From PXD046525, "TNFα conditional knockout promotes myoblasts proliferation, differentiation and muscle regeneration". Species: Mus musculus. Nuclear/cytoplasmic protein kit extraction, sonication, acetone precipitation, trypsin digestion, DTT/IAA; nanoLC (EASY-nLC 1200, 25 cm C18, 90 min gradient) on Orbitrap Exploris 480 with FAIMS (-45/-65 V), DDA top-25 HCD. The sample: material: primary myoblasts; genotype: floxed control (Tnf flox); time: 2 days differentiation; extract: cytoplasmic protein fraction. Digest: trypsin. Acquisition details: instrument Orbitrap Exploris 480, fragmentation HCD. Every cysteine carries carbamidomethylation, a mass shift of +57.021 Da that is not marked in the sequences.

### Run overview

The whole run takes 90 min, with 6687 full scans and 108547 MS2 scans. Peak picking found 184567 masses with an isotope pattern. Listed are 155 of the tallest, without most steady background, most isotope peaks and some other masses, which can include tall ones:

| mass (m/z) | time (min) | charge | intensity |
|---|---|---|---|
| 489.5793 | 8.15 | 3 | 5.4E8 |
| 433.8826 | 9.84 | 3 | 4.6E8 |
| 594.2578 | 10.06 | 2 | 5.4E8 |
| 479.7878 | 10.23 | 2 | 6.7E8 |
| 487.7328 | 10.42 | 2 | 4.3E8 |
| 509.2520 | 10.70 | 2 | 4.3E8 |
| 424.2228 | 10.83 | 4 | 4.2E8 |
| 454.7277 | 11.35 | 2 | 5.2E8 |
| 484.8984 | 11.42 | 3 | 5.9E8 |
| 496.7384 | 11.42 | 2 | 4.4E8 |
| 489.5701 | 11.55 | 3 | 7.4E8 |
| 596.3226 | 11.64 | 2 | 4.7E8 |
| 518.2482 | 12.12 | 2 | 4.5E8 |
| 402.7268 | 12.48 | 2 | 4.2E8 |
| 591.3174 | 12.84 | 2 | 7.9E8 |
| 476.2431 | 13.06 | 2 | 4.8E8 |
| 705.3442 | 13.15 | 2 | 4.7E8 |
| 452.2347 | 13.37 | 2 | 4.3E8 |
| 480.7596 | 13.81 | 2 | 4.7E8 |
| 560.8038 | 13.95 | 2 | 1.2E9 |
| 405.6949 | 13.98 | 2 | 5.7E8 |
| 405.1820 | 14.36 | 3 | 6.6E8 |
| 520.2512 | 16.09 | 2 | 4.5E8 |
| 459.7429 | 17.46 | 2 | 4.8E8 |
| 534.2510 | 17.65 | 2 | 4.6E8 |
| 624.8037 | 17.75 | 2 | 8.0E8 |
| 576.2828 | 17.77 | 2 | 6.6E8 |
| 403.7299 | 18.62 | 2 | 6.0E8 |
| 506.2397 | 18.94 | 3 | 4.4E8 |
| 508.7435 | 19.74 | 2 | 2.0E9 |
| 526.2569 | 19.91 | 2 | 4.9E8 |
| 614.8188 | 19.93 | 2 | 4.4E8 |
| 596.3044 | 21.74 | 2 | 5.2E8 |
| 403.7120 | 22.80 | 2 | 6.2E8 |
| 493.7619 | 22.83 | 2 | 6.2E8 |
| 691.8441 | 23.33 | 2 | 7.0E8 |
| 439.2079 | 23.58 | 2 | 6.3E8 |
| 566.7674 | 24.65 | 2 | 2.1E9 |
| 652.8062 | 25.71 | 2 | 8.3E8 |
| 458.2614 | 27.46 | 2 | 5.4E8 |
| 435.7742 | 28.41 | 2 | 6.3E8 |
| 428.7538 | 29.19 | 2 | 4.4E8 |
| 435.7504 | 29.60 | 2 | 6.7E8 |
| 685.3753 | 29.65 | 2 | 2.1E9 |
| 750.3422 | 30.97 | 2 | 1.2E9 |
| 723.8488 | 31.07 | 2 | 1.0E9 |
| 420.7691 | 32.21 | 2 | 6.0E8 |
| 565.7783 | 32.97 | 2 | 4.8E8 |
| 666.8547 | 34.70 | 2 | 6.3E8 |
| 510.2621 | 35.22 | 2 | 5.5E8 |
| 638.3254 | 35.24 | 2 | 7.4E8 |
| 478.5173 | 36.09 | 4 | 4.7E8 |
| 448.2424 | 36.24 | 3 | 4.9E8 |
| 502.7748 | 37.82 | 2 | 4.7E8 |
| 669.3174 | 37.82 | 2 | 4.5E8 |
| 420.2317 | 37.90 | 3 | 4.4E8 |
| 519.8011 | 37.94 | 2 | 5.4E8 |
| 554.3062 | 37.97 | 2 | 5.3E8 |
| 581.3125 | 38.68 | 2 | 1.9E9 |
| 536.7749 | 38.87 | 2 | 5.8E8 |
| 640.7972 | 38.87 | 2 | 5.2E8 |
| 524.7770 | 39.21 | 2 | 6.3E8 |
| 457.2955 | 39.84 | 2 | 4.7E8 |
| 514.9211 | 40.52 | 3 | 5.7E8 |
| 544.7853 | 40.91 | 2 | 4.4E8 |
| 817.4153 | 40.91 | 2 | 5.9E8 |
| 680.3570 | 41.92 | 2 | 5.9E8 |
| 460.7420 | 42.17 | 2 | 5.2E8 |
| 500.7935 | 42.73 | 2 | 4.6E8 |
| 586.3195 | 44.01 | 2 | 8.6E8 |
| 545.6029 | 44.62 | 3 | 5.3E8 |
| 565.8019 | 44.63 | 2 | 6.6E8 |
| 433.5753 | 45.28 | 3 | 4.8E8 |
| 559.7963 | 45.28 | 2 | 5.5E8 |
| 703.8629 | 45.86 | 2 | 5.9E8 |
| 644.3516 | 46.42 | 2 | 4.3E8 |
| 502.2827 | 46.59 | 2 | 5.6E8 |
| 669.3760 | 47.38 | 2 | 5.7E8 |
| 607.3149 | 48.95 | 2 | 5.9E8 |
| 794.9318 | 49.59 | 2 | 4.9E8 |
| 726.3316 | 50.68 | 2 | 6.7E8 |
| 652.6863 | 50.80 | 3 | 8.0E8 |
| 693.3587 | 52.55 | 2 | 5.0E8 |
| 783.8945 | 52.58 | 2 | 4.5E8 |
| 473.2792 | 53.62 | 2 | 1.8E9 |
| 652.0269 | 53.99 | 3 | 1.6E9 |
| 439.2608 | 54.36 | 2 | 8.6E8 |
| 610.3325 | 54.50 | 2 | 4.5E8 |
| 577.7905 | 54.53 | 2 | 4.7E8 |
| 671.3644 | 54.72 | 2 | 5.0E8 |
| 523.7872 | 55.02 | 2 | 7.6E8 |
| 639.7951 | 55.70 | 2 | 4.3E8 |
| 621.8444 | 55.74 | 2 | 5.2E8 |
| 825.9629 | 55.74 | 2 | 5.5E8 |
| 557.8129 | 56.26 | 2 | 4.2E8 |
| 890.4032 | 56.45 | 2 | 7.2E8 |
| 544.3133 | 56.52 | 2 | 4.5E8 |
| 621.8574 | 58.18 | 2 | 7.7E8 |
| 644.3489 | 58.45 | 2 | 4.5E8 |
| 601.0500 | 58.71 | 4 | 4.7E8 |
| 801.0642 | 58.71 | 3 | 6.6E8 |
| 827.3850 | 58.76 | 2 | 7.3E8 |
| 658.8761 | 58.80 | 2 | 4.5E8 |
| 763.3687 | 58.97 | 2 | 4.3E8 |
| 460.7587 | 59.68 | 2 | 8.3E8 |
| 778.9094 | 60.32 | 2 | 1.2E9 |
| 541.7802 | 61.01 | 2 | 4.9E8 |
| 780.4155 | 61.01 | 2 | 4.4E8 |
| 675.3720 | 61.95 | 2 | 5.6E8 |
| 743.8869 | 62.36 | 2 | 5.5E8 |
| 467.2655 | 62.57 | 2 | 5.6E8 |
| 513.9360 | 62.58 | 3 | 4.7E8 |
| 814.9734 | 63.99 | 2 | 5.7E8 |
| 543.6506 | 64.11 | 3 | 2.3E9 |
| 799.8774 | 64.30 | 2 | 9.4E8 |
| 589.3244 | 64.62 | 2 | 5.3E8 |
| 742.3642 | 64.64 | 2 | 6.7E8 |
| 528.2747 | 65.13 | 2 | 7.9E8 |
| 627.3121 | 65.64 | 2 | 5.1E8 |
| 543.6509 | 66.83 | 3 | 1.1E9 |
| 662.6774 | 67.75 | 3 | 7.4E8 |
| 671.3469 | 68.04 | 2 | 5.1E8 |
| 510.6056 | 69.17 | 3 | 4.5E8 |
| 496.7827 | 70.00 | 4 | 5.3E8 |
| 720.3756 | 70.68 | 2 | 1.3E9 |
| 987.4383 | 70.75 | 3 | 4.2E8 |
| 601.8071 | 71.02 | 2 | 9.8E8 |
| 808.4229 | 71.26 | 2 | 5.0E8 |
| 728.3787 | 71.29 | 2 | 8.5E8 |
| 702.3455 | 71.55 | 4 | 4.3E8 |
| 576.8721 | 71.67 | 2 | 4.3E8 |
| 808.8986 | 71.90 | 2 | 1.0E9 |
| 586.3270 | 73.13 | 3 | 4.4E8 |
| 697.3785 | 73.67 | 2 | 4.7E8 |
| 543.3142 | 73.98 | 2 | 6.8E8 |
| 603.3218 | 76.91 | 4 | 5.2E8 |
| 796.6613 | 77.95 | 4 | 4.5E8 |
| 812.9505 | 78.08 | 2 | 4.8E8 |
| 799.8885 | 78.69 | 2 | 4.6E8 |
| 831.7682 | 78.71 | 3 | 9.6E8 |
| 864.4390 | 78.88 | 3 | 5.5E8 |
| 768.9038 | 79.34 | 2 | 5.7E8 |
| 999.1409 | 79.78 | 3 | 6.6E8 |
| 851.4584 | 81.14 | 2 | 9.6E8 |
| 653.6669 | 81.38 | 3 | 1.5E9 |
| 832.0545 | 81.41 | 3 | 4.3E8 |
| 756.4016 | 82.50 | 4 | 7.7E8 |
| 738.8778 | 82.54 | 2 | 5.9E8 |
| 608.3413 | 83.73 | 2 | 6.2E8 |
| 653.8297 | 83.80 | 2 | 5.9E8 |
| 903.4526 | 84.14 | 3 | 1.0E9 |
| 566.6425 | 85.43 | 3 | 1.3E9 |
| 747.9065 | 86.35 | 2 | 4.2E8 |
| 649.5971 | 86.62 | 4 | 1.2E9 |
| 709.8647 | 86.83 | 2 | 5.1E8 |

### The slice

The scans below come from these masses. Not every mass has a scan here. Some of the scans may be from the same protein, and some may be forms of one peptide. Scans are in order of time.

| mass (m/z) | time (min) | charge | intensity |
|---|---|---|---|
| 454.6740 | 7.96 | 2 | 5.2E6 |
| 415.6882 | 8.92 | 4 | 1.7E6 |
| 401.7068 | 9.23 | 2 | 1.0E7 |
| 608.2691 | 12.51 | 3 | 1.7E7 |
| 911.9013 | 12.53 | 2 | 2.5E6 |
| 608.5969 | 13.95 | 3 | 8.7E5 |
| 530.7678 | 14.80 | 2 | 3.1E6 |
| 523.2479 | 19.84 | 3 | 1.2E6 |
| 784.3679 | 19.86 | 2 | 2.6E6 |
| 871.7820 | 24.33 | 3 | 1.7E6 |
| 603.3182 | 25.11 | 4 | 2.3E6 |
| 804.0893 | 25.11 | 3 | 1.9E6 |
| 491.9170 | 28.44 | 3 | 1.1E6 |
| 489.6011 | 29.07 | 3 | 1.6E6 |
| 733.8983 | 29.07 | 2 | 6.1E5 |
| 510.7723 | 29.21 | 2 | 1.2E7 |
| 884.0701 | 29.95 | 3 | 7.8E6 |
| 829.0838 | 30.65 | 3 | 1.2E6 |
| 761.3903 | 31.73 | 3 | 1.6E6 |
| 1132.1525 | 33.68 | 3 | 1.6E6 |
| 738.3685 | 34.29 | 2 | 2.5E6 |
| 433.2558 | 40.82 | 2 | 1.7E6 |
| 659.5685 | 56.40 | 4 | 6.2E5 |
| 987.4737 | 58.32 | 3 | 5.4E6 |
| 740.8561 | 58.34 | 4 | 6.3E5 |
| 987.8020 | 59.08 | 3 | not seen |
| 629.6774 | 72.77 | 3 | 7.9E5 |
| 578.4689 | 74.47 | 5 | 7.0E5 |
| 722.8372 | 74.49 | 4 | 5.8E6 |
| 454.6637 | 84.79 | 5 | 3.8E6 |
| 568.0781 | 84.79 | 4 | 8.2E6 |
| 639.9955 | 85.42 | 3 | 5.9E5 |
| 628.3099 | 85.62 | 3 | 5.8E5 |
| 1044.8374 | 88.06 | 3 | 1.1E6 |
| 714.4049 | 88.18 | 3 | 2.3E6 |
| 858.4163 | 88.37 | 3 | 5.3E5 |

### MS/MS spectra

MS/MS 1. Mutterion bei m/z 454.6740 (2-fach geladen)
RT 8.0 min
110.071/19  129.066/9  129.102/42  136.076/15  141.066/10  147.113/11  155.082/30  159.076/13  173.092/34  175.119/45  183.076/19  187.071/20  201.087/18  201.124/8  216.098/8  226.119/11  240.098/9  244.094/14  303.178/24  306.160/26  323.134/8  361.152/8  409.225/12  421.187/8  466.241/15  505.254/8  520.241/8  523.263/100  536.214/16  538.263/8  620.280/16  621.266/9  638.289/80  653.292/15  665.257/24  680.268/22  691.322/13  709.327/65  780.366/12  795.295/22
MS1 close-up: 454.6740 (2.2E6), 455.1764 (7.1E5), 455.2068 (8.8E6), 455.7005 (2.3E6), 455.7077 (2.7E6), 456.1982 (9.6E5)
First choice: NEEDDMR, 0.99
Protein: Nucleobindin-1 (Nucb1, Q02819)
What each peak is: 175.119 is y1+; 216.098 is a2+; 244.094 is b2+; 306.160 is y2+; 421.187 is y3+; 536.214 is y4+; 665.257 is y5+

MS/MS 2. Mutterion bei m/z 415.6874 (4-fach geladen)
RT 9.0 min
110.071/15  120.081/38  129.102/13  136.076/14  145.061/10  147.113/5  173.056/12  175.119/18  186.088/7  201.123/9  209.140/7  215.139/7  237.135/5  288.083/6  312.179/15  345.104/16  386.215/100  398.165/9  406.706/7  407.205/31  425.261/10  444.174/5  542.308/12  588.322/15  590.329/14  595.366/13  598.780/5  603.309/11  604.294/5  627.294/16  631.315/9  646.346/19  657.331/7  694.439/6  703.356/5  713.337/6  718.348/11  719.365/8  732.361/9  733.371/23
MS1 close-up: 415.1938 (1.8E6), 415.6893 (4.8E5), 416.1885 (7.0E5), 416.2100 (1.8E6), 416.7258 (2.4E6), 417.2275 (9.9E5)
First choice: FDGSGGNNHAVEHYR, 0.85
Protein: Ubiquitin carboxyl-terminal hydrolase 5 (Usp5, P56399)
What each peak is: 110.071 is imm H; 120.081 is imm F; 136.076 is imm Y; 175.119 is y1+; 598.780 is y10++; 604.294 is y4+; 627.294 is y11++; 703.356 is y5+

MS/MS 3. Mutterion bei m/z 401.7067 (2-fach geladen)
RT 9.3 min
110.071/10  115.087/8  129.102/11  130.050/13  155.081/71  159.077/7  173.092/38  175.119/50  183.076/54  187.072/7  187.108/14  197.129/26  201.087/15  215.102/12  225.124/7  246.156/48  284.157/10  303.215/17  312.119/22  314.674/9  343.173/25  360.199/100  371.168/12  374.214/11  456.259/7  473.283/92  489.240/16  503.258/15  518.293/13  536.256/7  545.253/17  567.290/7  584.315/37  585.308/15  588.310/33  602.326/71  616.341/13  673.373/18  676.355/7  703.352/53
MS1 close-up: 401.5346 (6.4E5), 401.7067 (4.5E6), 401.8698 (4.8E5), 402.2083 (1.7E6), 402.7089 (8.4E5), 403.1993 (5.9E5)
First choice: EAELNAR, 0.99
Protein: Nucleobindin-1 (Nucb1, Q02819) (or a close relative)
What each peak is: 173.092 is a2+; 175.119 is y1+; 183.076 is b2-H2O+; 201.087 is b2+; 246.156 is y2+; 312.119 is b3-H2O+; 343.173 is y3-NH3+; 360.199 is y3+; 456.259 is y4-NH3+; 473.283 is y4+; 584.315 is y5-H2O+; 602.326 is y5+

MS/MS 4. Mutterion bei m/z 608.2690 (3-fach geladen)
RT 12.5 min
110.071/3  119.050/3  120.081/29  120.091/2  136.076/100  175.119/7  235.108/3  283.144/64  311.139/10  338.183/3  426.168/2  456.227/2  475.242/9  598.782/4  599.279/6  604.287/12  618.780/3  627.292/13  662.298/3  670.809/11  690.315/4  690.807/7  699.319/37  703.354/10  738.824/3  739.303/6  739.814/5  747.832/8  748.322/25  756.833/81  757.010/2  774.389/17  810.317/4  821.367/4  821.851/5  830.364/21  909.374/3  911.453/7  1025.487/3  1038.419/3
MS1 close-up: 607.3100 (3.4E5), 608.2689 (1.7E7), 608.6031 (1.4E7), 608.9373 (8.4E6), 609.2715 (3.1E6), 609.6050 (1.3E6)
Relative to scan 2, the neutral mass is about 163.06 Da heavier. The peaks in common include that scan's y1+, y4+, y5+, y10++ and y11++.
First choice: YFDGSGGNNHAVEHYR, 0.99
Protein: Ubiquitin carboxyl-terminal hydrolase 5 (Usp5, P56399)
What each peak is: 110.071 is imm H; 120.081 is imm F; 136.076 is imm Y; 175.119 is y1+; 283.144 is a2+; 311.139 is b2+; 338.183 is y2+; 426.168 is b3+; 456.227 is y7++; 475.242 is y3+; 598.782 is y10++; 604.287 is y4+; 618.780 is y11-NH3++; 627.292 is y11++; 662.298 is y12-NH3++; 670.809 is y12++; 690.315 is y13-H2O++; 690.807 is y13-NH3++; 699.319 is y13++; 703.354 is y5+; 747.832 is y14-H2O++; 748.322 is y14-NH3++; 756.833 is y14++; 774.389 is y6+; 821.367 is y15-H2O++; 821.851 is y15-NH3++; 830.364 is y15++; 911.453 is y7+; 1025.487 is y8+

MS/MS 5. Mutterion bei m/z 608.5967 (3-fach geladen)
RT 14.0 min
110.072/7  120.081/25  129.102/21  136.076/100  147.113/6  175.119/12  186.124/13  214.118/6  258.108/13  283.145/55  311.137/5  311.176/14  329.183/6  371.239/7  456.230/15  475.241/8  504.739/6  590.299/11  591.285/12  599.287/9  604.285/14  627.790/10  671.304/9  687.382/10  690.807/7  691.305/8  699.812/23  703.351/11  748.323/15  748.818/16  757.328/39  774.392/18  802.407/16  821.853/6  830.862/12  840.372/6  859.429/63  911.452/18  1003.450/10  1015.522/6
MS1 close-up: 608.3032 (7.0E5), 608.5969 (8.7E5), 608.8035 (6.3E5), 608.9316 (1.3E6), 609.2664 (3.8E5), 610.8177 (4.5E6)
Against scan 4, the neutral mass is about 0.98 Da heavier. Shared peaks include that scan's b2+, y1+, y3+, y4+, y5+, y6+, y7+ and y7++. Shifted by that mass, divided by the ion's charge: that scan's y11++ to 627.790, y12++ to 671.304, y13++ to 699.812, y14++ to 757.328, y15++ to 830.862.
First choice: YFDGSGGNN[Deamidated]HAVEHYR, 0.55; alternatively YFDGSGGN[Deamidated]NHAVEHYR, 0.40
Protein: Ubiquitin carboxyl-terminal hydrolase 5 (Usp5, P56399)
What each peak is (first sequence): 110.072 is imm H; 120.081 is imm F; 136.076 is imm Y; 175.119 is y1+; 283.145 is a2+; 311.137 is b2+; 456.230 is y7++; 475.241 is y3+; 504.739 is y8-H2O++; 604.285 is y4+; 627.790 is y11++; 671.304 is y12++; 690.807 is y13-H2O++; 691.305 is y13-NH3++; 699.812 is y13++; 703.351 is y5+; 748.323 is y14-H2O++; 748.818 is y14-NH3++; 757.328 is y14++; 774.392 is y6+; 821.853 is y15-H2O++; 830.862 is y15++; 911.452 is y7+

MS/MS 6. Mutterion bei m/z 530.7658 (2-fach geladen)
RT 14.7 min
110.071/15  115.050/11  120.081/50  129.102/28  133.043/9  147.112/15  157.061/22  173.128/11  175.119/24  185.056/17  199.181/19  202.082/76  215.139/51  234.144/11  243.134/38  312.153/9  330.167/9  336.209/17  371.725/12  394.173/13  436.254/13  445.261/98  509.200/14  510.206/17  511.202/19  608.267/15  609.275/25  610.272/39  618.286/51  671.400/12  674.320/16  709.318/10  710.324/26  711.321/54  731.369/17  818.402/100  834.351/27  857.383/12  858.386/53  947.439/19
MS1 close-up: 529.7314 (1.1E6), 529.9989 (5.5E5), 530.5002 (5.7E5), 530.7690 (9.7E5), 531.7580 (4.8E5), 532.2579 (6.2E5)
First choice: LESLGEEQR, 0.99
Protein: Nucleobindin-1 (Nucb1, Q02819)
What each peak is: 175.119 is y1+; 215.139 is a2+; 243.134 is b2+; 312.153 is b3-H2O+; 330.167 is b3+; 618.286 is y5+; 731.369 is y6+; 818.402 is y7+; 947.439 is y8+

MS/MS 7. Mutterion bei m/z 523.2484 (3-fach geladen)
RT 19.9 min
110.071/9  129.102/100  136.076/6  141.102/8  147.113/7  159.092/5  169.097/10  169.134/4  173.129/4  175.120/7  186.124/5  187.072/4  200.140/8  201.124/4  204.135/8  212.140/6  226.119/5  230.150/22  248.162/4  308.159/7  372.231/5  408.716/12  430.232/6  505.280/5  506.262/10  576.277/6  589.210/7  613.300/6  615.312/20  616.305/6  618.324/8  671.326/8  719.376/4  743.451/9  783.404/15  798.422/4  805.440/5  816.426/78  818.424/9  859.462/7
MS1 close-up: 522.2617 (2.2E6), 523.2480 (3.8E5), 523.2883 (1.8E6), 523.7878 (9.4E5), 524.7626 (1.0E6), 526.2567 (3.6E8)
First choice: ADTDDAPVPAPAGDQK, 0.90
Protein: Nucleobindin-1 (Nucb1, Q02819)
What each peak is: 129.102 is y1-H2O+; 147.113 is y1+; 187.072 is b2+; 308.159 is y6++; 589.210 is b6+; 615.312 is y6+; 783.404 is y8+

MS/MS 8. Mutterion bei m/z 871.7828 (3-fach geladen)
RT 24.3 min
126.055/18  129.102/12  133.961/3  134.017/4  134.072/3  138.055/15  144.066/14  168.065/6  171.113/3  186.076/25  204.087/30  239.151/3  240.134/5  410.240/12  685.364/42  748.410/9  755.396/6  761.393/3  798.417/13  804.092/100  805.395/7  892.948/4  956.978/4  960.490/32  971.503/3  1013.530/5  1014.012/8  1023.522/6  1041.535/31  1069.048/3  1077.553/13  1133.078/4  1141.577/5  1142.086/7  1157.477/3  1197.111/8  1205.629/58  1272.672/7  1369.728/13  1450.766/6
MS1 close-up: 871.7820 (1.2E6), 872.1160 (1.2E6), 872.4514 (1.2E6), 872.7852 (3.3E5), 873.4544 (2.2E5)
First choice: KQQLQEQSAPPSKPDGQLQFR, carrying O-linked sugar of composition HexNAc1 (+203.079 Da) at an undetermined site, 0.90
Protein: Nucleobindin-1 (Nucb1, Q02819)
What each peak is: 138.055 is oxonium HexNAc fragment; 144.066 is oxonium HexNAc fragment; 168.065 is oxonium HexNAc-2H2O; 186.076 is oxonium HexNAc-H2O; 204.087 is oxonium HexNAc; 239.151 is b2-H2O+; 240.134 is b2-NH3+; 410.240 is int(PPSK); 685.364 is y12++; 748.410 is y6+; 755.396 is b6+; 761.393 is y20+++; 804.092 is Y0+++; 892.948 is y16++; 956.978 is y17++; 960.490 is y8+; 1013.530 is y18++; 1023.522 is b9-H2O+; 1041.535 is b9+; 1069.048 is y19-NH3++; 1077.553 is y19++; 1133.078 is y20-NH3++; 1141.577 is y20++; 1142.086 is y20++ iso1; 1205.629 is Y0++; 1272.672 is y11+; 1369.728 is y12+; 1450.766 is b13+

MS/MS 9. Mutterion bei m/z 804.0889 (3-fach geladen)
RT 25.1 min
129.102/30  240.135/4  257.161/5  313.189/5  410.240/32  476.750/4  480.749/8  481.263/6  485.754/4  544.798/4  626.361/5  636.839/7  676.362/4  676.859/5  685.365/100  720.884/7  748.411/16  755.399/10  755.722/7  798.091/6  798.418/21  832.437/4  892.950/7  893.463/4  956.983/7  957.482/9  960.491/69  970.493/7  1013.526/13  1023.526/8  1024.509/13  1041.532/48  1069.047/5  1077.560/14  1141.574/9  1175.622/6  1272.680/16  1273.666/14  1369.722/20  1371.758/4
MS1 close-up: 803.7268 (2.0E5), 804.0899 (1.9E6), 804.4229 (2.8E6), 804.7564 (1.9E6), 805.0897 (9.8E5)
First choice: KQQLQEQSAPPSKPDGQLQFR, 0.99
Protein: Nucleobindin-1 (Nucb1, Q02819)
What each peak is: 240.135 is b2-NH3+; 257.161 is b2+; 313.189 is int(PSK); 410.240 is int(PPSK); 476.750 is b8-H2O++; 480.749 is y8++; 485.754 is b8++; 544.798 is y9++; 626.361 is b5+; 636.839 is y11++; 676.362 is y12-H2O++; 676.859 is y12-NH3++; 685.365 is y12++; 720.884 is y13++; 748.411 is y6+; 755.399 is b6+; 798.091 is precursor-H2O+++; 798.418 is precursor-NH3+++; 892.950 is y16++; 956.983 is y17++; 957.482 is y17++ iso1; 960.491 is y8+; 970.493 is b8+; 1013.526 is y18++; 1023.526 is b9-H2O+; 1024.509 is b9-NH3+; 1041.532 is b9+; 1069.047 is y19-NH3++; 1077.560 is y19++; 1141.574 is y20++; 1175.622 is y10+; 1272.680 is y11+; 1369.722 is y12+

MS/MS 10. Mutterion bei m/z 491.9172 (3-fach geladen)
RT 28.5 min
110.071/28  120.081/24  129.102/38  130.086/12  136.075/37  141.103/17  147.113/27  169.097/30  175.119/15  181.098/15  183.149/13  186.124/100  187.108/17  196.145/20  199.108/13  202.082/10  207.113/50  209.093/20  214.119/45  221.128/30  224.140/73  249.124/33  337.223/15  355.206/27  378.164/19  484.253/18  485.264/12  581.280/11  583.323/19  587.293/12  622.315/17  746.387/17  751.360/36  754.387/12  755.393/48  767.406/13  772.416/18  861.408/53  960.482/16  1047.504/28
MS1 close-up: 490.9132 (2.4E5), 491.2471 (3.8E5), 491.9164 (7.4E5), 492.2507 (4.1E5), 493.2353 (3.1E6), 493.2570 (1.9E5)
First choice: NVVNSVDYVEHAK, 0.99
Protein: Syntaxin-2 (Stx2, Q00262)
What each peak is: 110.071 is imm H; 129.102 is y1-H2O+; 130.086 is y1-NH3+; 136.075 is imm Y; 147.113 is y1+; 169.097 is int(SV-H2O); 186.124 is a2+; 187.108 is int(SV); 202.082 is int(NS); 214.119 is b2+; 355.206 is y3+; 378.164 is int(VDY); 484.253 is y4+; 581.280 is y10++; 583.323 is y5+; 746.387 is y6+; 861.408 is y7+; 960.482 is y8+; 1047.504 is y9+

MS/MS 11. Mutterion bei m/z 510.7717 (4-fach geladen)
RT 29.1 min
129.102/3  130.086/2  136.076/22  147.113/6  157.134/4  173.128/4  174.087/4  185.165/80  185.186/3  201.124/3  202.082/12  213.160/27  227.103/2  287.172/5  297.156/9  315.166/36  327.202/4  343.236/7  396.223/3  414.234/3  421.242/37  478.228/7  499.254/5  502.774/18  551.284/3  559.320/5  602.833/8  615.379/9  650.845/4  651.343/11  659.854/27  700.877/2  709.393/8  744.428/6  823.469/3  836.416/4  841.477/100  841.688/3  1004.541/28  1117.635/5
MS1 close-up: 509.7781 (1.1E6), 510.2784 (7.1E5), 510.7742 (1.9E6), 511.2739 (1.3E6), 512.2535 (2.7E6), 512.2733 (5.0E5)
First choice: HAVWVENSIVQAVPEHPK, 0.75; alternatively VLQDLQLDQENQQDLLK, 0.05
Protein: Rho guanine nucleotide exchange factor TIAM1 (Tiam1, Q60610), if the peptide is right
What each peak is (first sequence): 129.102 is y1-H2O+; 130.086 is y1-NH3+; 147.113 is y1+; 297.156 is b5++; 315.166 is int(NSI); 396.223 is int(QAVP); 502.774 is y9++; 559.320 is y10++; 602.833 is y11++; 650.845 is y12-H2O++; 651.343 is y12-NH3++; 659.854 is y12++; 836.416 is b7+; 1004.541 is y9+; 1117.635 is y10+
Probably mixed in: LVNSLYPEGSKPVK [z=3] - 213.160 is b2+; 327.202 is b3+; 414.234 is b4+; 615.379 is y6+; 841.477 is y8+

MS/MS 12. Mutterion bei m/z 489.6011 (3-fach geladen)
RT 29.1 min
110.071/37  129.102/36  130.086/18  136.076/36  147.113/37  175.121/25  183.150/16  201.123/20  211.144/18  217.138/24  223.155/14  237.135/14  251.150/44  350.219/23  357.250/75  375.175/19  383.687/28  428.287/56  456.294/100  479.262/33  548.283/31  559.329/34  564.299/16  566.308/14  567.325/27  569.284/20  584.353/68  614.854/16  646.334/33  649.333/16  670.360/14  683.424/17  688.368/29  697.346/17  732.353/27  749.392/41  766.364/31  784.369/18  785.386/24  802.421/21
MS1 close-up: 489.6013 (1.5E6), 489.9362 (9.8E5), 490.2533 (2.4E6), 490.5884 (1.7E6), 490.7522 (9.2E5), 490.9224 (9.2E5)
First choice: VHFANQSVQPLAR, 0.99
Protein: Cilia- and flagella-associated protein 36 (Cfap36, Q8C6E0)
What each peak is: 110.071 is imm H; 175.121 is y1+; 237.135 is b2+; 383.687 is b7-H2O++; 456.294 is y4+; 567.325 is y5-NH3+; 569.284 is b5+; 584.353 is y5+; 683.424 is y6+; 697.346 is b6+; 766.364 is b7-H2O+; 784.369 is b7+
Probably mixed in: HLVESTNEMAPLK [z=3] - 147.113 is y1+; 251.150 is b2+; 350.219 is b3+; 357.250 is y3+; 428.287 is y4+; 479.262 is b4+; 559.329 is y5+; 688.368 is y6+

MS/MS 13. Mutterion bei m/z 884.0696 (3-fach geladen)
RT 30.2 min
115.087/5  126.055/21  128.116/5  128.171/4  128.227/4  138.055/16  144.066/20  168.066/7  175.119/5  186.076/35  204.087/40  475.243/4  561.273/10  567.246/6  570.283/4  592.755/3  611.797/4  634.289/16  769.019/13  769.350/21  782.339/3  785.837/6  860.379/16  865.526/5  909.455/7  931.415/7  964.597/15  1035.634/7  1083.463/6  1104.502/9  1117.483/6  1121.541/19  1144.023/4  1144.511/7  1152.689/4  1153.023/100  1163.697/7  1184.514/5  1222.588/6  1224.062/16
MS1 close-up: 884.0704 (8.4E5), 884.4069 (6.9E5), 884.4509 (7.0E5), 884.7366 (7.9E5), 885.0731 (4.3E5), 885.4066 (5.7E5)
First choice: unknown

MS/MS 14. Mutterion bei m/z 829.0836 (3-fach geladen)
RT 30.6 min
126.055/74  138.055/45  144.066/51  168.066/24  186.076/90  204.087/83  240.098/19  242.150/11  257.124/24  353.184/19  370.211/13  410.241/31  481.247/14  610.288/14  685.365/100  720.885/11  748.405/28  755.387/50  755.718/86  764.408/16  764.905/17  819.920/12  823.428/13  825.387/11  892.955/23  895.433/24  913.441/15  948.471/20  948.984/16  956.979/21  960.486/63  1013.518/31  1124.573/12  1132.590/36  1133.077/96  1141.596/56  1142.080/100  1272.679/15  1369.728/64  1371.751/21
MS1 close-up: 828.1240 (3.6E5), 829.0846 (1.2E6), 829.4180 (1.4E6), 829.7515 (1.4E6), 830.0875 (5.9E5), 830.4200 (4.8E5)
First choice: QQLQEQSAPPSKPDGQLQFR + O-linked sugar of composition HexNAc1 (+203.079 Da) (site open), 0.90
Protein: Nucleobindin-1 (Nucb1, Q02819)
What each peak is: 138.055 is oxonium HexNAc fragment; 144.066 is oxonium HexNAc fragment; 168.066 is oxonium HexNAc-2H2O; 186.076 is oxonium HexNAc-H2O; 204.087 is oxonium HexNAc; 240.098 is b2-NH3+; 242.150 is int(QL); 257.124 is b2+; 353.184 is b3-NH3+; 370.211 is b3+; 410.241 is int(PPSK); 481.247 is b4-NH3+; 610.288 is b5-NH3+; 685.365 is y12++; 720.885 is y13++; 748.405 is y6+; 764.408 is y14++; 764.905 is y14++ iso1; 819.920 is y15-NH3++; 825.387 is b7-NH3+; 892.955 is y16++; 895.433 is b8-H2O+; 913.441 is b8+; 948.471 is y17-NH3++; 956.979 is y17++; 960.486 is y8+; 1013.518 is y18++; 1141.596 is Y0++; 1272.679 is y11+; 1369.728 is y12+

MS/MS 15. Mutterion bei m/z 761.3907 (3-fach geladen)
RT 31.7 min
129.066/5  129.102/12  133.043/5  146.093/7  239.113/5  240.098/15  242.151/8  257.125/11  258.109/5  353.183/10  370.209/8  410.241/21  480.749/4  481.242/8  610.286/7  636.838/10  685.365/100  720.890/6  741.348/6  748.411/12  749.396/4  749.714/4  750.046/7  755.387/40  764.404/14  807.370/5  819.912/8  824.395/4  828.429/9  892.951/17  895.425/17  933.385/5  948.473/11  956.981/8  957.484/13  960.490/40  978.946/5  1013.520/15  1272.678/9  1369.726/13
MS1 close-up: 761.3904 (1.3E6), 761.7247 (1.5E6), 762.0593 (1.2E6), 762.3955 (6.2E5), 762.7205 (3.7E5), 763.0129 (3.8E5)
Compared with scan 9, this peptide measures about 128.09 Da lighter. Shared peaks include scan 9's y11+, y11++, y12+, y12++, y13++, y16++, y17++ and y18++.
First choice: QQLQEQSAPPSKPDGQLQFR, 0.99
Protein: Nucleobindin-1 (Nucb1, Q02819)
What each peak is: 239.113 is b2-H2O+; 240.098 is b2-NH3+; 242.151 is int(QL); 257.125 is b2+; 258.109 is int(QE); 353.183 is b3-NH3+; 370.209 is b3+; 410.241 is int(PPSK); 480.749 is y8++; 481.242 is b4-NH3+; 610.286 is b5-NH3+; 636.838 is y11++; 685.365 is y12++; 720.890 is y13++; 748.411 is y6+; 755.387 is precursor-H2O+++; 764.404 is y14++; 819.912 is y15-NH3++; 824.395 is b7-H2O+; 828.429 is y15++; 892.951 is y16++; 895.425 is b8-H2O+; 948.473 is y17-NH3++; 956.981 is y17++; 957.484 is y17++ iso1; 960.490 is y8+; 1013.520 is y18++; 1272.678 is y11+; 1369.726 is y12+

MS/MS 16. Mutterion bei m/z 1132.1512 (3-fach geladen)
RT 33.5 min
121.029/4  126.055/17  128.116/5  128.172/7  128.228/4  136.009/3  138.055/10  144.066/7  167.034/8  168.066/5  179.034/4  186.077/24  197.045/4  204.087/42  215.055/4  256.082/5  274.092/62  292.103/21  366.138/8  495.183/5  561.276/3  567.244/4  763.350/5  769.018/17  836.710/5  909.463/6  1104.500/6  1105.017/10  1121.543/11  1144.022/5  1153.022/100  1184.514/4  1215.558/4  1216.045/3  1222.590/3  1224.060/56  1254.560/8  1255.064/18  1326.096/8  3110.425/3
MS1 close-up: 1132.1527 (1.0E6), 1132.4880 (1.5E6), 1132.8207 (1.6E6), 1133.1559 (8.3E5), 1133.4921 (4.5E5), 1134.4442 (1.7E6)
First choice: unidentified

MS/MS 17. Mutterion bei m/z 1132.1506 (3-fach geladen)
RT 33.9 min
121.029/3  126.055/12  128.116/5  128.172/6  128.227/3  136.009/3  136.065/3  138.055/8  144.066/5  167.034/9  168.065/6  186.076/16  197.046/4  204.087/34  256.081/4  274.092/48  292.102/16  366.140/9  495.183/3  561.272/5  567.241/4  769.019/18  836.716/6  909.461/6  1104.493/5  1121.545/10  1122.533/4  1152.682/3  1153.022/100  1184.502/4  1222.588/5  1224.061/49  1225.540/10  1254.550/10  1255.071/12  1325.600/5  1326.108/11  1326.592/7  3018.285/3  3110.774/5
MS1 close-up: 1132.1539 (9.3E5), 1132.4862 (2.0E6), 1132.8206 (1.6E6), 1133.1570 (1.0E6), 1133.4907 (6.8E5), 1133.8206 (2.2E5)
First choice: unassigned

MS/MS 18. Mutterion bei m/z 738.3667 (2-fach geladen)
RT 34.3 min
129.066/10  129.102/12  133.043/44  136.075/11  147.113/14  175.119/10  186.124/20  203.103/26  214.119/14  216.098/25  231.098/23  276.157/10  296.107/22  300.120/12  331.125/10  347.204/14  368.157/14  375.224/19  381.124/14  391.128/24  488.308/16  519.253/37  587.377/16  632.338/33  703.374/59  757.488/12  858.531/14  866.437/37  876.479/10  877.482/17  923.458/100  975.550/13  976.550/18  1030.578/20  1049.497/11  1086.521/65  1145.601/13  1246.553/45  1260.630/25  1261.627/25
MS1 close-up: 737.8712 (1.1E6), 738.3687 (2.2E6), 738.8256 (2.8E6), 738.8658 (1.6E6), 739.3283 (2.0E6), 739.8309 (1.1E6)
First choice: TNDDGDTAVVIVEK, 0.99
Protein: Syntaxin-2 (Stx2, Q00262)
What each peak is: 129.102 is y1-H2O+; 147.113 is y1+; 216.098 is b2+; 276.157 is y2+; 331.125 is b3+; 375.224 is y3+; 488.308 is y4+; 587.377 is y5+; 757.488 is y7+; 858.531 is y8+; 1030.578 is y10+; 1145.601 is y11+; 1260.630 is y12+; 1261.627 is y12+ iso1
Probably mixed in: TECYGYALGDATR [z=2] - 175.119 is y1+; 231.098 is b2+; 347.204 is y3+; 391.128 is b3+; 519.253 is y5+; 632.338 is y6+; 703.374 is y7+; 866.437 is y8+; 923.458 is y9+; 1086.521 is y10+; 1246.553 is y11+

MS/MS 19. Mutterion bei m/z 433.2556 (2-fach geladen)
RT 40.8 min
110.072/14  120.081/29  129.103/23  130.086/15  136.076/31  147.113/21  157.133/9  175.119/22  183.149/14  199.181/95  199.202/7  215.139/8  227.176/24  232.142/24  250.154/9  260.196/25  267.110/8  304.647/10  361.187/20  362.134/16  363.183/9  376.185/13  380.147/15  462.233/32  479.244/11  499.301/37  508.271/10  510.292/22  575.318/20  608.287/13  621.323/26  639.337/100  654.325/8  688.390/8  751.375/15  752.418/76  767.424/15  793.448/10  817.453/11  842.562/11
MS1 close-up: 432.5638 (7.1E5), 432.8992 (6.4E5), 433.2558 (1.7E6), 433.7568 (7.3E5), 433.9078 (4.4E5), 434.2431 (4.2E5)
First choice: LLESYLK, 0.99
Protein: Cilia- and flagella-associated protein 36 (Cfap36, Q8C6E0)
What each peak is: 129.103 is y1-H2O+; 130.086 is y1-NH3+; 136.076 is imm Y; 147.113 is y1+; 199.181 is a2+; 227.176 is b2+; 260.196 is y2+; 362.134 is int(ESY-H2O); 380.147 is int(ESY); 510.292 is y4+; 621.323 is y5-H2O+; 639.337 is y5+; 752.418 is y6+

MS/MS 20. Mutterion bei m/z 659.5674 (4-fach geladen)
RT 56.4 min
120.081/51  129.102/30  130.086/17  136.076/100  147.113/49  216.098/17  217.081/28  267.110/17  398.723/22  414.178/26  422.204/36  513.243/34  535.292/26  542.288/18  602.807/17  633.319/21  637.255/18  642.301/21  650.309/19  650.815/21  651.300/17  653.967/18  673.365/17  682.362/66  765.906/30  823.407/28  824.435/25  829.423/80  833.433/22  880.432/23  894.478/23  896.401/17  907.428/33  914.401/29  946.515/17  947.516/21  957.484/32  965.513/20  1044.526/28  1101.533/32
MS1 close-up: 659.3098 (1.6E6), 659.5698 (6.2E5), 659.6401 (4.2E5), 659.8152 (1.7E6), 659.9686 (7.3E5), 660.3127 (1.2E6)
First choice: EHFVFTDNDGQVYHLTVEGNSVK, 0.99
Protein: WD repeat-containing protein 11 (Wdr11, Q8K1X1)
What each peak is: 120.081 is imm F; 129.102 is y1-H2O+; 130.086 is y1-NH3+; 136.076 is imm Y; 147.113 is y1+; 217.081 is int(TD); 267.110 is b2+; 414.178 is b3+; 513.243 is b4+; 542.288 is y10++; 633.319 is y6+; 637.255 is b11-NH3++; 642.301 is b5-H2O+; 673.365 is y12++; 765.906 is y14++; 823.407 is y15++; 833.433 is y8+; 880.432 is y16++; 946.515 is y9+

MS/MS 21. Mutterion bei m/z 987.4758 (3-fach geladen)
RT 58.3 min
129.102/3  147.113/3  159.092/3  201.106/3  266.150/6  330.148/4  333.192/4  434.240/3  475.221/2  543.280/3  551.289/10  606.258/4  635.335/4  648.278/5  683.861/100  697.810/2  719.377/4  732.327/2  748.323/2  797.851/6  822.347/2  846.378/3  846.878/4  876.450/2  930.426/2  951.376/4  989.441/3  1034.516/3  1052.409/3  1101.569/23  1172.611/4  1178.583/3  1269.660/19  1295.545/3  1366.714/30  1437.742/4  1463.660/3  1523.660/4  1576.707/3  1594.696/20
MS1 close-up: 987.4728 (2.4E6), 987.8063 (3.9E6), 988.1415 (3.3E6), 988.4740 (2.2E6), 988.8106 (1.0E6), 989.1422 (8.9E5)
First choice: MPTFESEETKDVEAPPAPQNSQLTWK, 0.98
Protein: Striatin-3 (Strn3, Q9ERG2)
What each peak is: 129.102 is y1-H2O+; 147.113 is y1+; 159.092 is imm W; 201.106 is a2+; 266.150 is int(APP); 330.148 is b3+; 333.192 is y2+; 434.240 is y3+; 475.221 is int(PTFE); 551.289 is y9++; 606.258 is b5+; 635.335 is y11++; 648.278 is b11++; 683.861 is y12++; 697.810 is b12++; 719.377 is y13++; 797.851 is b14++; 846.378 is b15++; 846.878 is b15++ iso1; 876.450 is y7+; 930.426 is b17++; 951.376 is b8+; 1101.569 is y9+; 1172.611 is y10+; 1269.660 is y11+; 1295.545 is b11+; 1366.714 is y12+; 1437.742 is y13+; 1523.660 is b13+; 1594.696 is b14+

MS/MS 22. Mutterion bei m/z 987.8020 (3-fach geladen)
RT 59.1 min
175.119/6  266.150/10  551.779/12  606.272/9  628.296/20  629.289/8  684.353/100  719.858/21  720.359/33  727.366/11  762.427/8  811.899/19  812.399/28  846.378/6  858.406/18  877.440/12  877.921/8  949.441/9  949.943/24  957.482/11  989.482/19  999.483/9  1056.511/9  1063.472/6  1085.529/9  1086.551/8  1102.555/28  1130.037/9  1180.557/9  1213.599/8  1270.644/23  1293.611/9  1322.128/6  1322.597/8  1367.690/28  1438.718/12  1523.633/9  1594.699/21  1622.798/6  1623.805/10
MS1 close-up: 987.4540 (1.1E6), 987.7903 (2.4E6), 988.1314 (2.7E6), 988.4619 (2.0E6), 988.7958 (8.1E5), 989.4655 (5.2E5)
Against scan 21, the neutral mass is about 0.98 Da heavier. The peaks in common include that scan's b13+, b14+ and b15++. Moved by the same mass, divided by the ion's charge: scan 21's y7+ to 877.440, y9+ to 1102.555, y9++ to 551.779, y11+ to 1270.644, y12+ to 1367.690.
First choice: MPTFESEETKDVEAPPAPQN[Deamidated]SQLTWK, 0.55
Protein: Striatin-3 (Strn3, Q9ERG2), if the peptide is right
What each peak is: 266.150 is int(APP); 551.779 is y9++; 684.353 is y12++; 719.858 is y13++; 720.359 is y13++ iso1; 762.427 is y6+; 846.378 is b15++; 877.440 is y7+; 1085.529 is y9-NH3+; 1102.555 is y9+; 1270.644 is y11+; 1367.690 is y12+; 1438.718 is y13+; 1523.633 is b13+; 1594.699 is b14+

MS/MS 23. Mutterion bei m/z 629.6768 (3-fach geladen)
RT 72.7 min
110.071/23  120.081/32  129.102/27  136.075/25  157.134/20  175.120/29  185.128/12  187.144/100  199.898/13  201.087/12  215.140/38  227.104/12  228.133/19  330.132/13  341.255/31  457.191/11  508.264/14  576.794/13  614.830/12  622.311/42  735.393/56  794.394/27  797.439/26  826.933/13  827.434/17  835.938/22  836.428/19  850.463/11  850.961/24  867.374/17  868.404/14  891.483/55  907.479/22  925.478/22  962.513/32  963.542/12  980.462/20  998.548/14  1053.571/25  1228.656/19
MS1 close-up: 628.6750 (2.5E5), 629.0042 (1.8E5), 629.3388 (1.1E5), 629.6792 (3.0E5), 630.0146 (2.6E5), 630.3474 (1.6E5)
First choice: KVIPETEQAGVLNWFR, 0.99
Protein: Molybdate-anion transporter (Mfsd5, Q921Y4)
What each peak is: 120.081 is imm F; 175.120 is y1+; 228.133 is int(AGV); 341.255 is b3+; 457.191 is int(PETE); 508.264 is y3+; 622.311 is y4+; 735.393 is y5+; 797.439 is b7+; 891.483 is y7+; 907.479 is b8-H2O+; 962.513 is y8+; 1053.571 is b10+

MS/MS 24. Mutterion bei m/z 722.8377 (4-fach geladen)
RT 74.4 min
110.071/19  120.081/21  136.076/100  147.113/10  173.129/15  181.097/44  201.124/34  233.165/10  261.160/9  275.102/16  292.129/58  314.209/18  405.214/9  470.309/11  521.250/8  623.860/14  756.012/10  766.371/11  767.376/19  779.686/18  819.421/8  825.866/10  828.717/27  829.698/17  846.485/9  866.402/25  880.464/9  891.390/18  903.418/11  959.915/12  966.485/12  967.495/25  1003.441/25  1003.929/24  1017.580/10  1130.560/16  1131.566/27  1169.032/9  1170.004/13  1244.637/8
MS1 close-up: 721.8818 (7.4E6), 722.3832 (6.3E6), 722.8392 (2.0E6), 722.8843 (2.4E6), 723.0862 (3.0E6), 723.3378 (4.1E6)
First choice: YQLFAFISHMGTSTMCGHYVCHIK, 0.90
Protein: Ubiquitin carboxyl-terminal hydrolase 5 (Usp5, P56399)
What each peak is: 110.071 is imm H; 120.081 is imm F; 136.076 is imm Y; 147.113 is y1+; 173.129 is int(IS-CO); 201.124 is int(IS); 233.165 is int(LF-CO); 261.160 is int(LF); 275.102 is b2-NH3+; 292.129 is b2+; 405.214 is b3+; 756.012 is y19+++; 779.686 is y20+++; 819.421 is y6+; 825.866 is y14++; 828.717 is y21+++; 866.402 is y22+++; 891.390 is y15++; 959.915 is y16++; 1003.441 is y17++; 1169.032 is y20++

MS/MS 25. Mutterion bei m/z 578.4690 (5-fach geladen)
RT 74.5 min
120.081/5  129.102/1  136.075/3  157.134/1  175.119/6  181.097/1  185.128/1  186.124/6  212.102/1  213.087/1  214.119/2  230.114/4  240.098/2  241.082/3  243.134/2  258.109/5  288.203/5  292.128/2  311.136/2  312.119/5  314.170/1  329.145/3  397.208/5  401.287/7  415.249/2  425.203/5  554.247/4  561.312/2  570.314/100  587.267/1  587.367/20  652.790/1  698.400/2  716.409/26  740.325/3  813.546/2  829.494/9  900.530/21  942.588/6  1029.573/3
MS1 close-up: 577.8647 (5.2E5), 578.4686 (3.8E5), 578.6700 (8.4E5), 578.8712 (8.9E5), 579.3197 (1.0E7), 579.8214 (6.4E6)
First choice: YQLFAFISHMGTSTMCGHYVCHIK, 0.60
Protein: Ubiquitin carboxyl-terminal hydrolase 5 (Usp5, P56399), if the peptide is right
What each peak is: 120.081 is imm F; 129.102 is y1-H2O+; 136.075 is imm Y; 292.128 is b2+; 587.267 is y9++; 652.790 is y10++
Probably mixed in: QEALEWLIR [z=2] - 175.119 is y1+; 258.109 is b2+; 288.203 is y2+; 329.145 is b3+; 401.287 is y3+; 587.367 is y4+; 716.409 is y5+; 829.494 is y6+; 900.530 is y7+; 1029.573 is y8+

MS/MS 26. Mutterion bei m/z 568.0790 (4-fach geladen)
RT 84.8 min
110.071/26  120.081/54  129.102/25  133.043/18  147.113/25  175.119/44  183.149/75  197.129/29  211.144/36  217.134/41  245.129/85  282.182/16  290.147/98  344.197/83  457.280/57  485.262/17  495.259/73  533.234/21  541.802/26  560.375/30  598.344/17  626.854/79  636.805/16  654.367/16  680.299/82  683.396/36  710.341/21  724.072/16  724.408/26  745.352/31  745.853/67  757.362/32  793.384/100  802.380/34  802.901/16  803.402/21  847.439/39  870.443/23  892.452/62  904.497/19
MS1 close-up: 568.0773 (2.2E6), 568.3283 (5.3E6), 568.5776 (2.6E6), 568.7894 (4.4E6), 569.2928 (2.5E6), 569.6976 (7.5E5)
First choice: VPLHLLACLGLLVLHDSDRK, 0.99
Protein: Molybdate-anion transporter (Mfsd5, Q921Y4)
What each peak is: 110.071 is imm H; 129.102 is y1-H2O+; 133.043 is imm C(cam); 147.113 is y1+; 197.129 is b2+; 485.262 is y8++; 541.802 is y9++; 598.344 is y10++; 626.854 is y11++; 683.396 is y12++; 724.072 is y19+++; 724.408 is y19+++ iso1; 757.362 is y6+; 870.443 is y7+

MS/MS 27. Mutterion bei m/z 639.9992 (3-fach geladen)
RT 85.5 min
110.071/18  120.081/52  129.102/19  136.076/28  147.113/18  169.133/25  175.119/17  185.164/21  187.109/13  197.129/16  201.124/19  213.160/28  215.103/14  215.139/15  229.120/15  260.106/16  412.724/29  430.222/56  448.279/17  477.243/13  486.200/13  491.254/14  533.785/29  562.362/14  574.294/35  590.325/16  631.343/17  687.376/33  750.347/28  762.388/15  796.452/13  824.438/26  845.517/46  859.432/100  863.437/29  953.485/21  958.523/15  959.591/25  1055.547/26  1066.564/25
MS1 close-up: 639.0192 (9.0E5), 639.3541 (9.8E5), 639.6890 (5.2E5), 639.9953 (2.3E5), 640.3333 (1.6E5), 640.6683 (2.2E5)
First choice: VDYIMQLPVPMDAALNK, 0.99
Protein: Ubiquitin carboxyl-terminal hydrolase 5 (Usp5, P56399)
What each peak is: 129.102 is y1-H2O+; 136.076 is imm Y; 147.113 is y1+; 187.109 is a2+; 215.103 is b2+; 430.222 is y8++; 486.200 is int(PMDAA); 491.254 is b4+; 631.343 is y6+; 750.347 is b6+; 762.388 is y7+; 859.432 is y8+; 863.437 is b7+; 1055.547 is y10+

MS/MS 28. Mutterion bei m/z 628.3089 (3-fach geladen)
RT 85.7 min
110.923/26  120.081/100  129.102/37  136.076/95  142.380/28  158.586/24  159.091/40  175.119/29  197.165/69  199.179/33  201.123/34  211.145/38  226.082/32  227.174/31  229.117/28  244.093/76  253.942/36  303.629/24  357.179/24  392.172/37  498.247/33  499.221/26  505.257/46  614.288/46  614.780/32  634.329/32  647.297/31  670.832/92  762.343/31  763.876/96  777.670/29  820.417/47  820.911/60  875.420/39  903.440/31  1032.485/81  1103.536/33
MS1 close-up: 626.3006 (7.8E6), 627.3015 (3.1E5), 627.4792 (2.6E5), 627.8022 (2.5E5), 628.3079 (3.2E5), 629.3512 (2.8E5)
First choice: ENLWLNLTDGSILCGR with a sodium ion in place of a proton (+21.982 Da); the site is not settled, 0.40
Protein: Ubiquitin carboxyl-terminal hydrolase 5 (Usp5, P56399), if the peptide is right
What each peak is: 159.091 is imm W; 175.119 is y1+; 226.082 is b2-H2O+; 244.093 is b2+; 357.179 is b3+; 392.172 is y3+; 505.257 is y4+; 614.288 is y11++; 670.832 is y12++; 763.876 is y13++; 820.417 is y14++

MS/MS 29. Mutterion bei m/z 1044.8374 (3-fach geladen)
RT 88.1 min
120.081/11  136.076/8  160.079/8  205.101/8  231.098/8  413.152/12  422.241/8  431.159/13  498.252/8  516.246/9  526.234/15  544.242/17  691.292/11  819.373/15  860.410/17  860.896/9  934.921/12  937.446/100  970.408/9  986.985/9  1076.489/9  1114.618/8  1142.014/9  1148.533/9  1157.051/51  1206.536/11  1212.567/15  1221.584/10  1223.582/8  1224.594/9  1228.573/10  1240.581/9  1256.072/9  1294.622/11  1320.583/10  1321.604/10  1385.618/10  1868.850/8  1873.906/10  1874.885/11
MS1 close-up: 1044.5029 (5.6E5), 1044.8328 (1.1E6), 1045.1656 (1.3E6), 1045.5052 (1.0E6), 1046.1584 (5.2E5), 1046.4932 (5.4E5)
First choice: ETLASCPAVTEVPGPCGPEELMDGVIFGAK isolated at M+1, 0.60
Protein: Amyloid-beta A4 precursor protein-binding family A member 3 (Apba3, O88888), if the peptide is right
What each peak is: 120.081 is imm F; 231.098 is b2+; 422.241 is y4+; 860.410 is y16++; 937.446 is y18++; 986.985 is y19++; 1240.581 is b12-H2O+

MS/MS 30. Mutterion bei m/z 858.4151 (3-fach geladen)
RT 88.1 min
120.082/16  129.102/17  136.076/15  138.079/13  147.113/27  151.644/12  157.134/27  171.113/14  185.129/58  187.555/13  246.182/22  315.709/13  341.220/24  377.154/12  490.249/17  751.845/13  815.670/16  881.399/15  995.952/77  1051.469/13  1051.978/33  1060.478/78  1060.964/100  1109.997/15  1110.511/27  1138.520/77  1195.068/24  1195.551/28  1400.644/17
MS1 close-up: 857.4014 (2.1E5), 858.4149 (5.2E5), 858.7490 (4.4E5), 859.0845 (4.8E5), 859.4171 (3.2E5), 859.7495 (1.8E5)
First choice: LAIGVEGGFDLTEDKFEFDEDVK, 0.90
Protein: Ubiquitin carboxyl-terminal hydrolase 5 (Usp5, P56399)
What each peak is: 120.082 is imm F; 129.102 is y1-H2O+; 147.113 is y1+; 157.134 is a2+; 171.113 is int(IG); 185.129 is b2+; 246.182 is y2+; 341.220 is int(AIGV); 490.249 is y4+; 881.399 is y7+; 995.952 is y17++; 1051.469 is y18-H2O++; 1051.978 is y18-NH3++; 1060.478 is y18++; 1109.997 is y19++; 1138.520 is y20++; 1195.068 is y21++; 1400.644 is y11+

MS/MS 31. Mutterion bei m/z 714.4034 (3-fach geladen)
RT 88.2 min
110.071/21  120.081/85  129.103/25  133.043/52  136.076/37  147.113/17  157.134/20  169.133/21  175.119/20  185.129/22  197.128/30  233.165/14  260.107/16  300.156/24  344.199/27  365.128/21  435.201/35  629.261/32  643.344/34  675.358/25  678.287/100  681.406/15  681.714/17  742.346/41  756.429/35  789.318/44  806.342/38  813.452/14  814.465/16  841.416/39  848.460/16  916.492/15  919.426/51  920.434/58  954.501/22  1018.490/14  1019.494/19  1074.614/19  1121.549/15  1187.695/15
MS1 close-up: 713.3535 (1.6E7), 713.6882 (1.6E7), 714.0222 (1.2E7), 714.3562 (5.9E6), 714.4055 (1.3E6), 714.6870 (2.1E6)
Compared with scan 26, this peptide measures about 128.10 Da lighter. The peaks in common include that scan's b2+. Shifted by that mass: scan 26's y6+ to 629.261 (y5+ here), y7+ to 742.346 (y6+ here).
First choice: VPLHLLACLGLLVLHDSDR, 0.90
Protein: Molybdate-anion transporter (Mfsd5, Q921Y4)
What each peak is: 110.071 is imm H; 133.043 is imm C(cam); 169.133 is a2+; 175.119 is y1+; 197.128 is b2+; 629.261 is y5+; 742.346 is y6+; 841.416 is y7+; 916.492 is y16++; 954.501 is y8+; 1074.614 is b10+; 1187.695 is b11+

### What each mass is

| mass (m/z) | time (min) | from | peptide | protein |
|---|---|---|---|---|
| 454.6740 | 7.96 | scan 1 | NEEDDMR | Nucb1 |
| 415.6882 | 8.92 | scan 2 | FDGSGGNNHAVEHYR | Usp5 |
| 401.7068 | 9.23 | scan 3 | EAELNAR | Nucb1 (or a close relative) |
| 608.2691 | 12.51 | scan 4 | YFDGSGGNNHAVEHYR | Usp5 |
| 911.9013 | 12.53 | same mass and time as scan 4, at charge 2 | YFDGSGGNNHAVEHYR | Usp5 |
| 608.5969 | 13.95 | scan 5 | YFDGSGGNN[Deamidated]HAVEHYR (site uncertain) | Usp5 |
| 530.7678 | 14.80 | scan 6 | LESLGEEQR | Nucb1 |
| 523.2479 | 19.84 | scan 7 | ADTDDAPVPAPAGDQK | Nucb1 |
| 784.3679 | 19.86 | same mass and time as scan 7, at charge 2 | ADTDDAPVPAPAGDQK | Nucb1 |
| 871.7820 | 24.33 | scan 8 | KQQLQEQSAPPSKPDGQLQFR and O-linked sugar of composition HexNAc1 (+203.079 Da), position not fixed by the fragments | Nucb1 |
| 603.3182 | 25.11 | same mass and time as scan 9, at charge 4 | KQQLQEQSAPPSKPDGQLQFR | Nucb1 |
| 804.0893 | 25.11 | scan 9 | KQQLQEQSAPPSKPDGQLQFR | Nucb1 |
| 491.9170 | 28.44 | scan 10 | NVVNSVDYVEHAK | Stx2 |
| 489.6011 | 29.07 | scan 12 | VHFANQSVQPLAR | Cfap36 |
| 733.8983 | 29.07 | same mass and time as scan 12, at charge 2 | VHFANQSVQPLAR | Cfap36 |
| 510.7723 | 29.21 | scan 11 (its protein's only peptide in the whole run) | HAVWVENSIVQAVPEHPK (uncertain) | Tiam1, if the peptide is right (rests on one peptide) |
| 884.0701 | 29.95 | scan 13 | unlabelled | - |
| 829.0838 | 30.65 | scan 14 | QQLQEQSAPPSKPDGQLQFR and O-linked sugar of composition HexNAc1 (+203.079 Da), position not fixed by the fragments | Nucb1 |
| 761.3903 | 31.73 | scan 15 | QQLQEQSAPPSKPDGQLQFR | Nucb1 |
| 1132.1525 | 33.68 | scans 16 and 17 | unlabelled | - |
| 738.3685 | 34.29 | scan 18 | TNDDGDTAVVIVEK | Stx2 |
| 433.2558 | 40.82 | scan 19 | LLESYLK | Cfap36 |
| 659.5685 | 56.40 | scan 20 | EHFVFTDNDGQVYHLTVEGNSVK | Wdr11 |
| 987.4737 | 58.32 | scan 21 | MPTFESEETKDVEAPPAPQNSQLTWK | Strn3 |
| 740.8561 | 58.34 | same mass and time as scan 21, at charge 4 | MPTFESEETKDVEAPPAPQNSQLTWK | Strn3 |
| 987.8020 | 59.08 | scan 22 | MPTFESEETKDVEAPPAPQN[Deamidated]SQLTWK (uncertain) | Strn3, if the peptide is right |
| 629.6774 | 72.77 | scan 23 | KVIPETEQAGVLNWFR | Mfsd5 |
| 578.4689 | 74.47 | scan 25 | YQLFAFISHMGTSTMCGHYVCHIK (uncertain) | Usp5, if the peptide is right |
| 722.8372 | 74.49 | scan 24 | YQLFAFISHMGTSTMCGHYVCHIK | Usp5 |
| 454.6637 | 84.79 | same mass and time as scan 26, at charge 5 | VPLHLLACLGLLVLHDSDRK | Mfsd5 |
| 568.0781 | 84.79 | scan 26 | VPLHLLACLGLLVLHDSDRK | Mfsd5 |
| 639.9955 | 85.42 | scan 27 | VDYIMQLPVPMDAALNK | Usp5 |
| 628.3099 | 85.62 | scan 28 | ENLWLNLTDGSILCGR and a sodium ion in place of a proton (+21.982 Da), position not fixed by the fragments (only a guess) | Usp5, if the peptide is right |
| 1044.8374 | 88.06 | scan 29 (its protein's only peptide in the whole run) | ETLASCPAVTEVPGPCGPEELMDGVIFGAK isolated at M+1 (uncertain) | Apba3, if the peptide is right (rests on one peptide) |
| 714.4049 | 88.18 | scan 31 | VPLHLLACLGLLVLHDSDR | Mfsd5 |
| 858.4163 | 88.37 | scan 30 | LAIGVEGGFDLTEDKFEFDEDVK | Usp5 |

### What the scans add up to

- Scans 1, 3, 6, 7, 8, 9, 14 and 15: 6 peptides of Nucleobindin-1 (Nucb1, Q02819). These scans cover residues 190-198, 280-286, 357-363 and 399-435 of its 459 residues. 1 of the peptides could also come from a close relative.
- Scans 2, 4, 5, 24, 27 and 30: 5 peptides of Ubiquitin carboxyl-terminal hydrolase 5 (Usp5, P56399). These scans cover residues 99-121, 223-238, 483-499 and 801-824 of its 858 residues. Scans 25 and 28 may belong here too.
- Scans 10 and 18: 2 peptides of Syntaxin-2 (Stx2, Q00262). These scans cover residues 13-26 and 236-248 of its 289 residues.
- Scans 12 and 19: 2 peptides of Cilia- and flagella-associated protein 36 (Cfap36, Q8C6E0). These scans cover residues 64-70 and 217-229 of its 343 residues.
- Scans 23, 26 and 31: 3 peptides of Molybdate-anion transporter (Mfsd5, Q921Y4). These scans cover residues 367-402 of its 450 residues.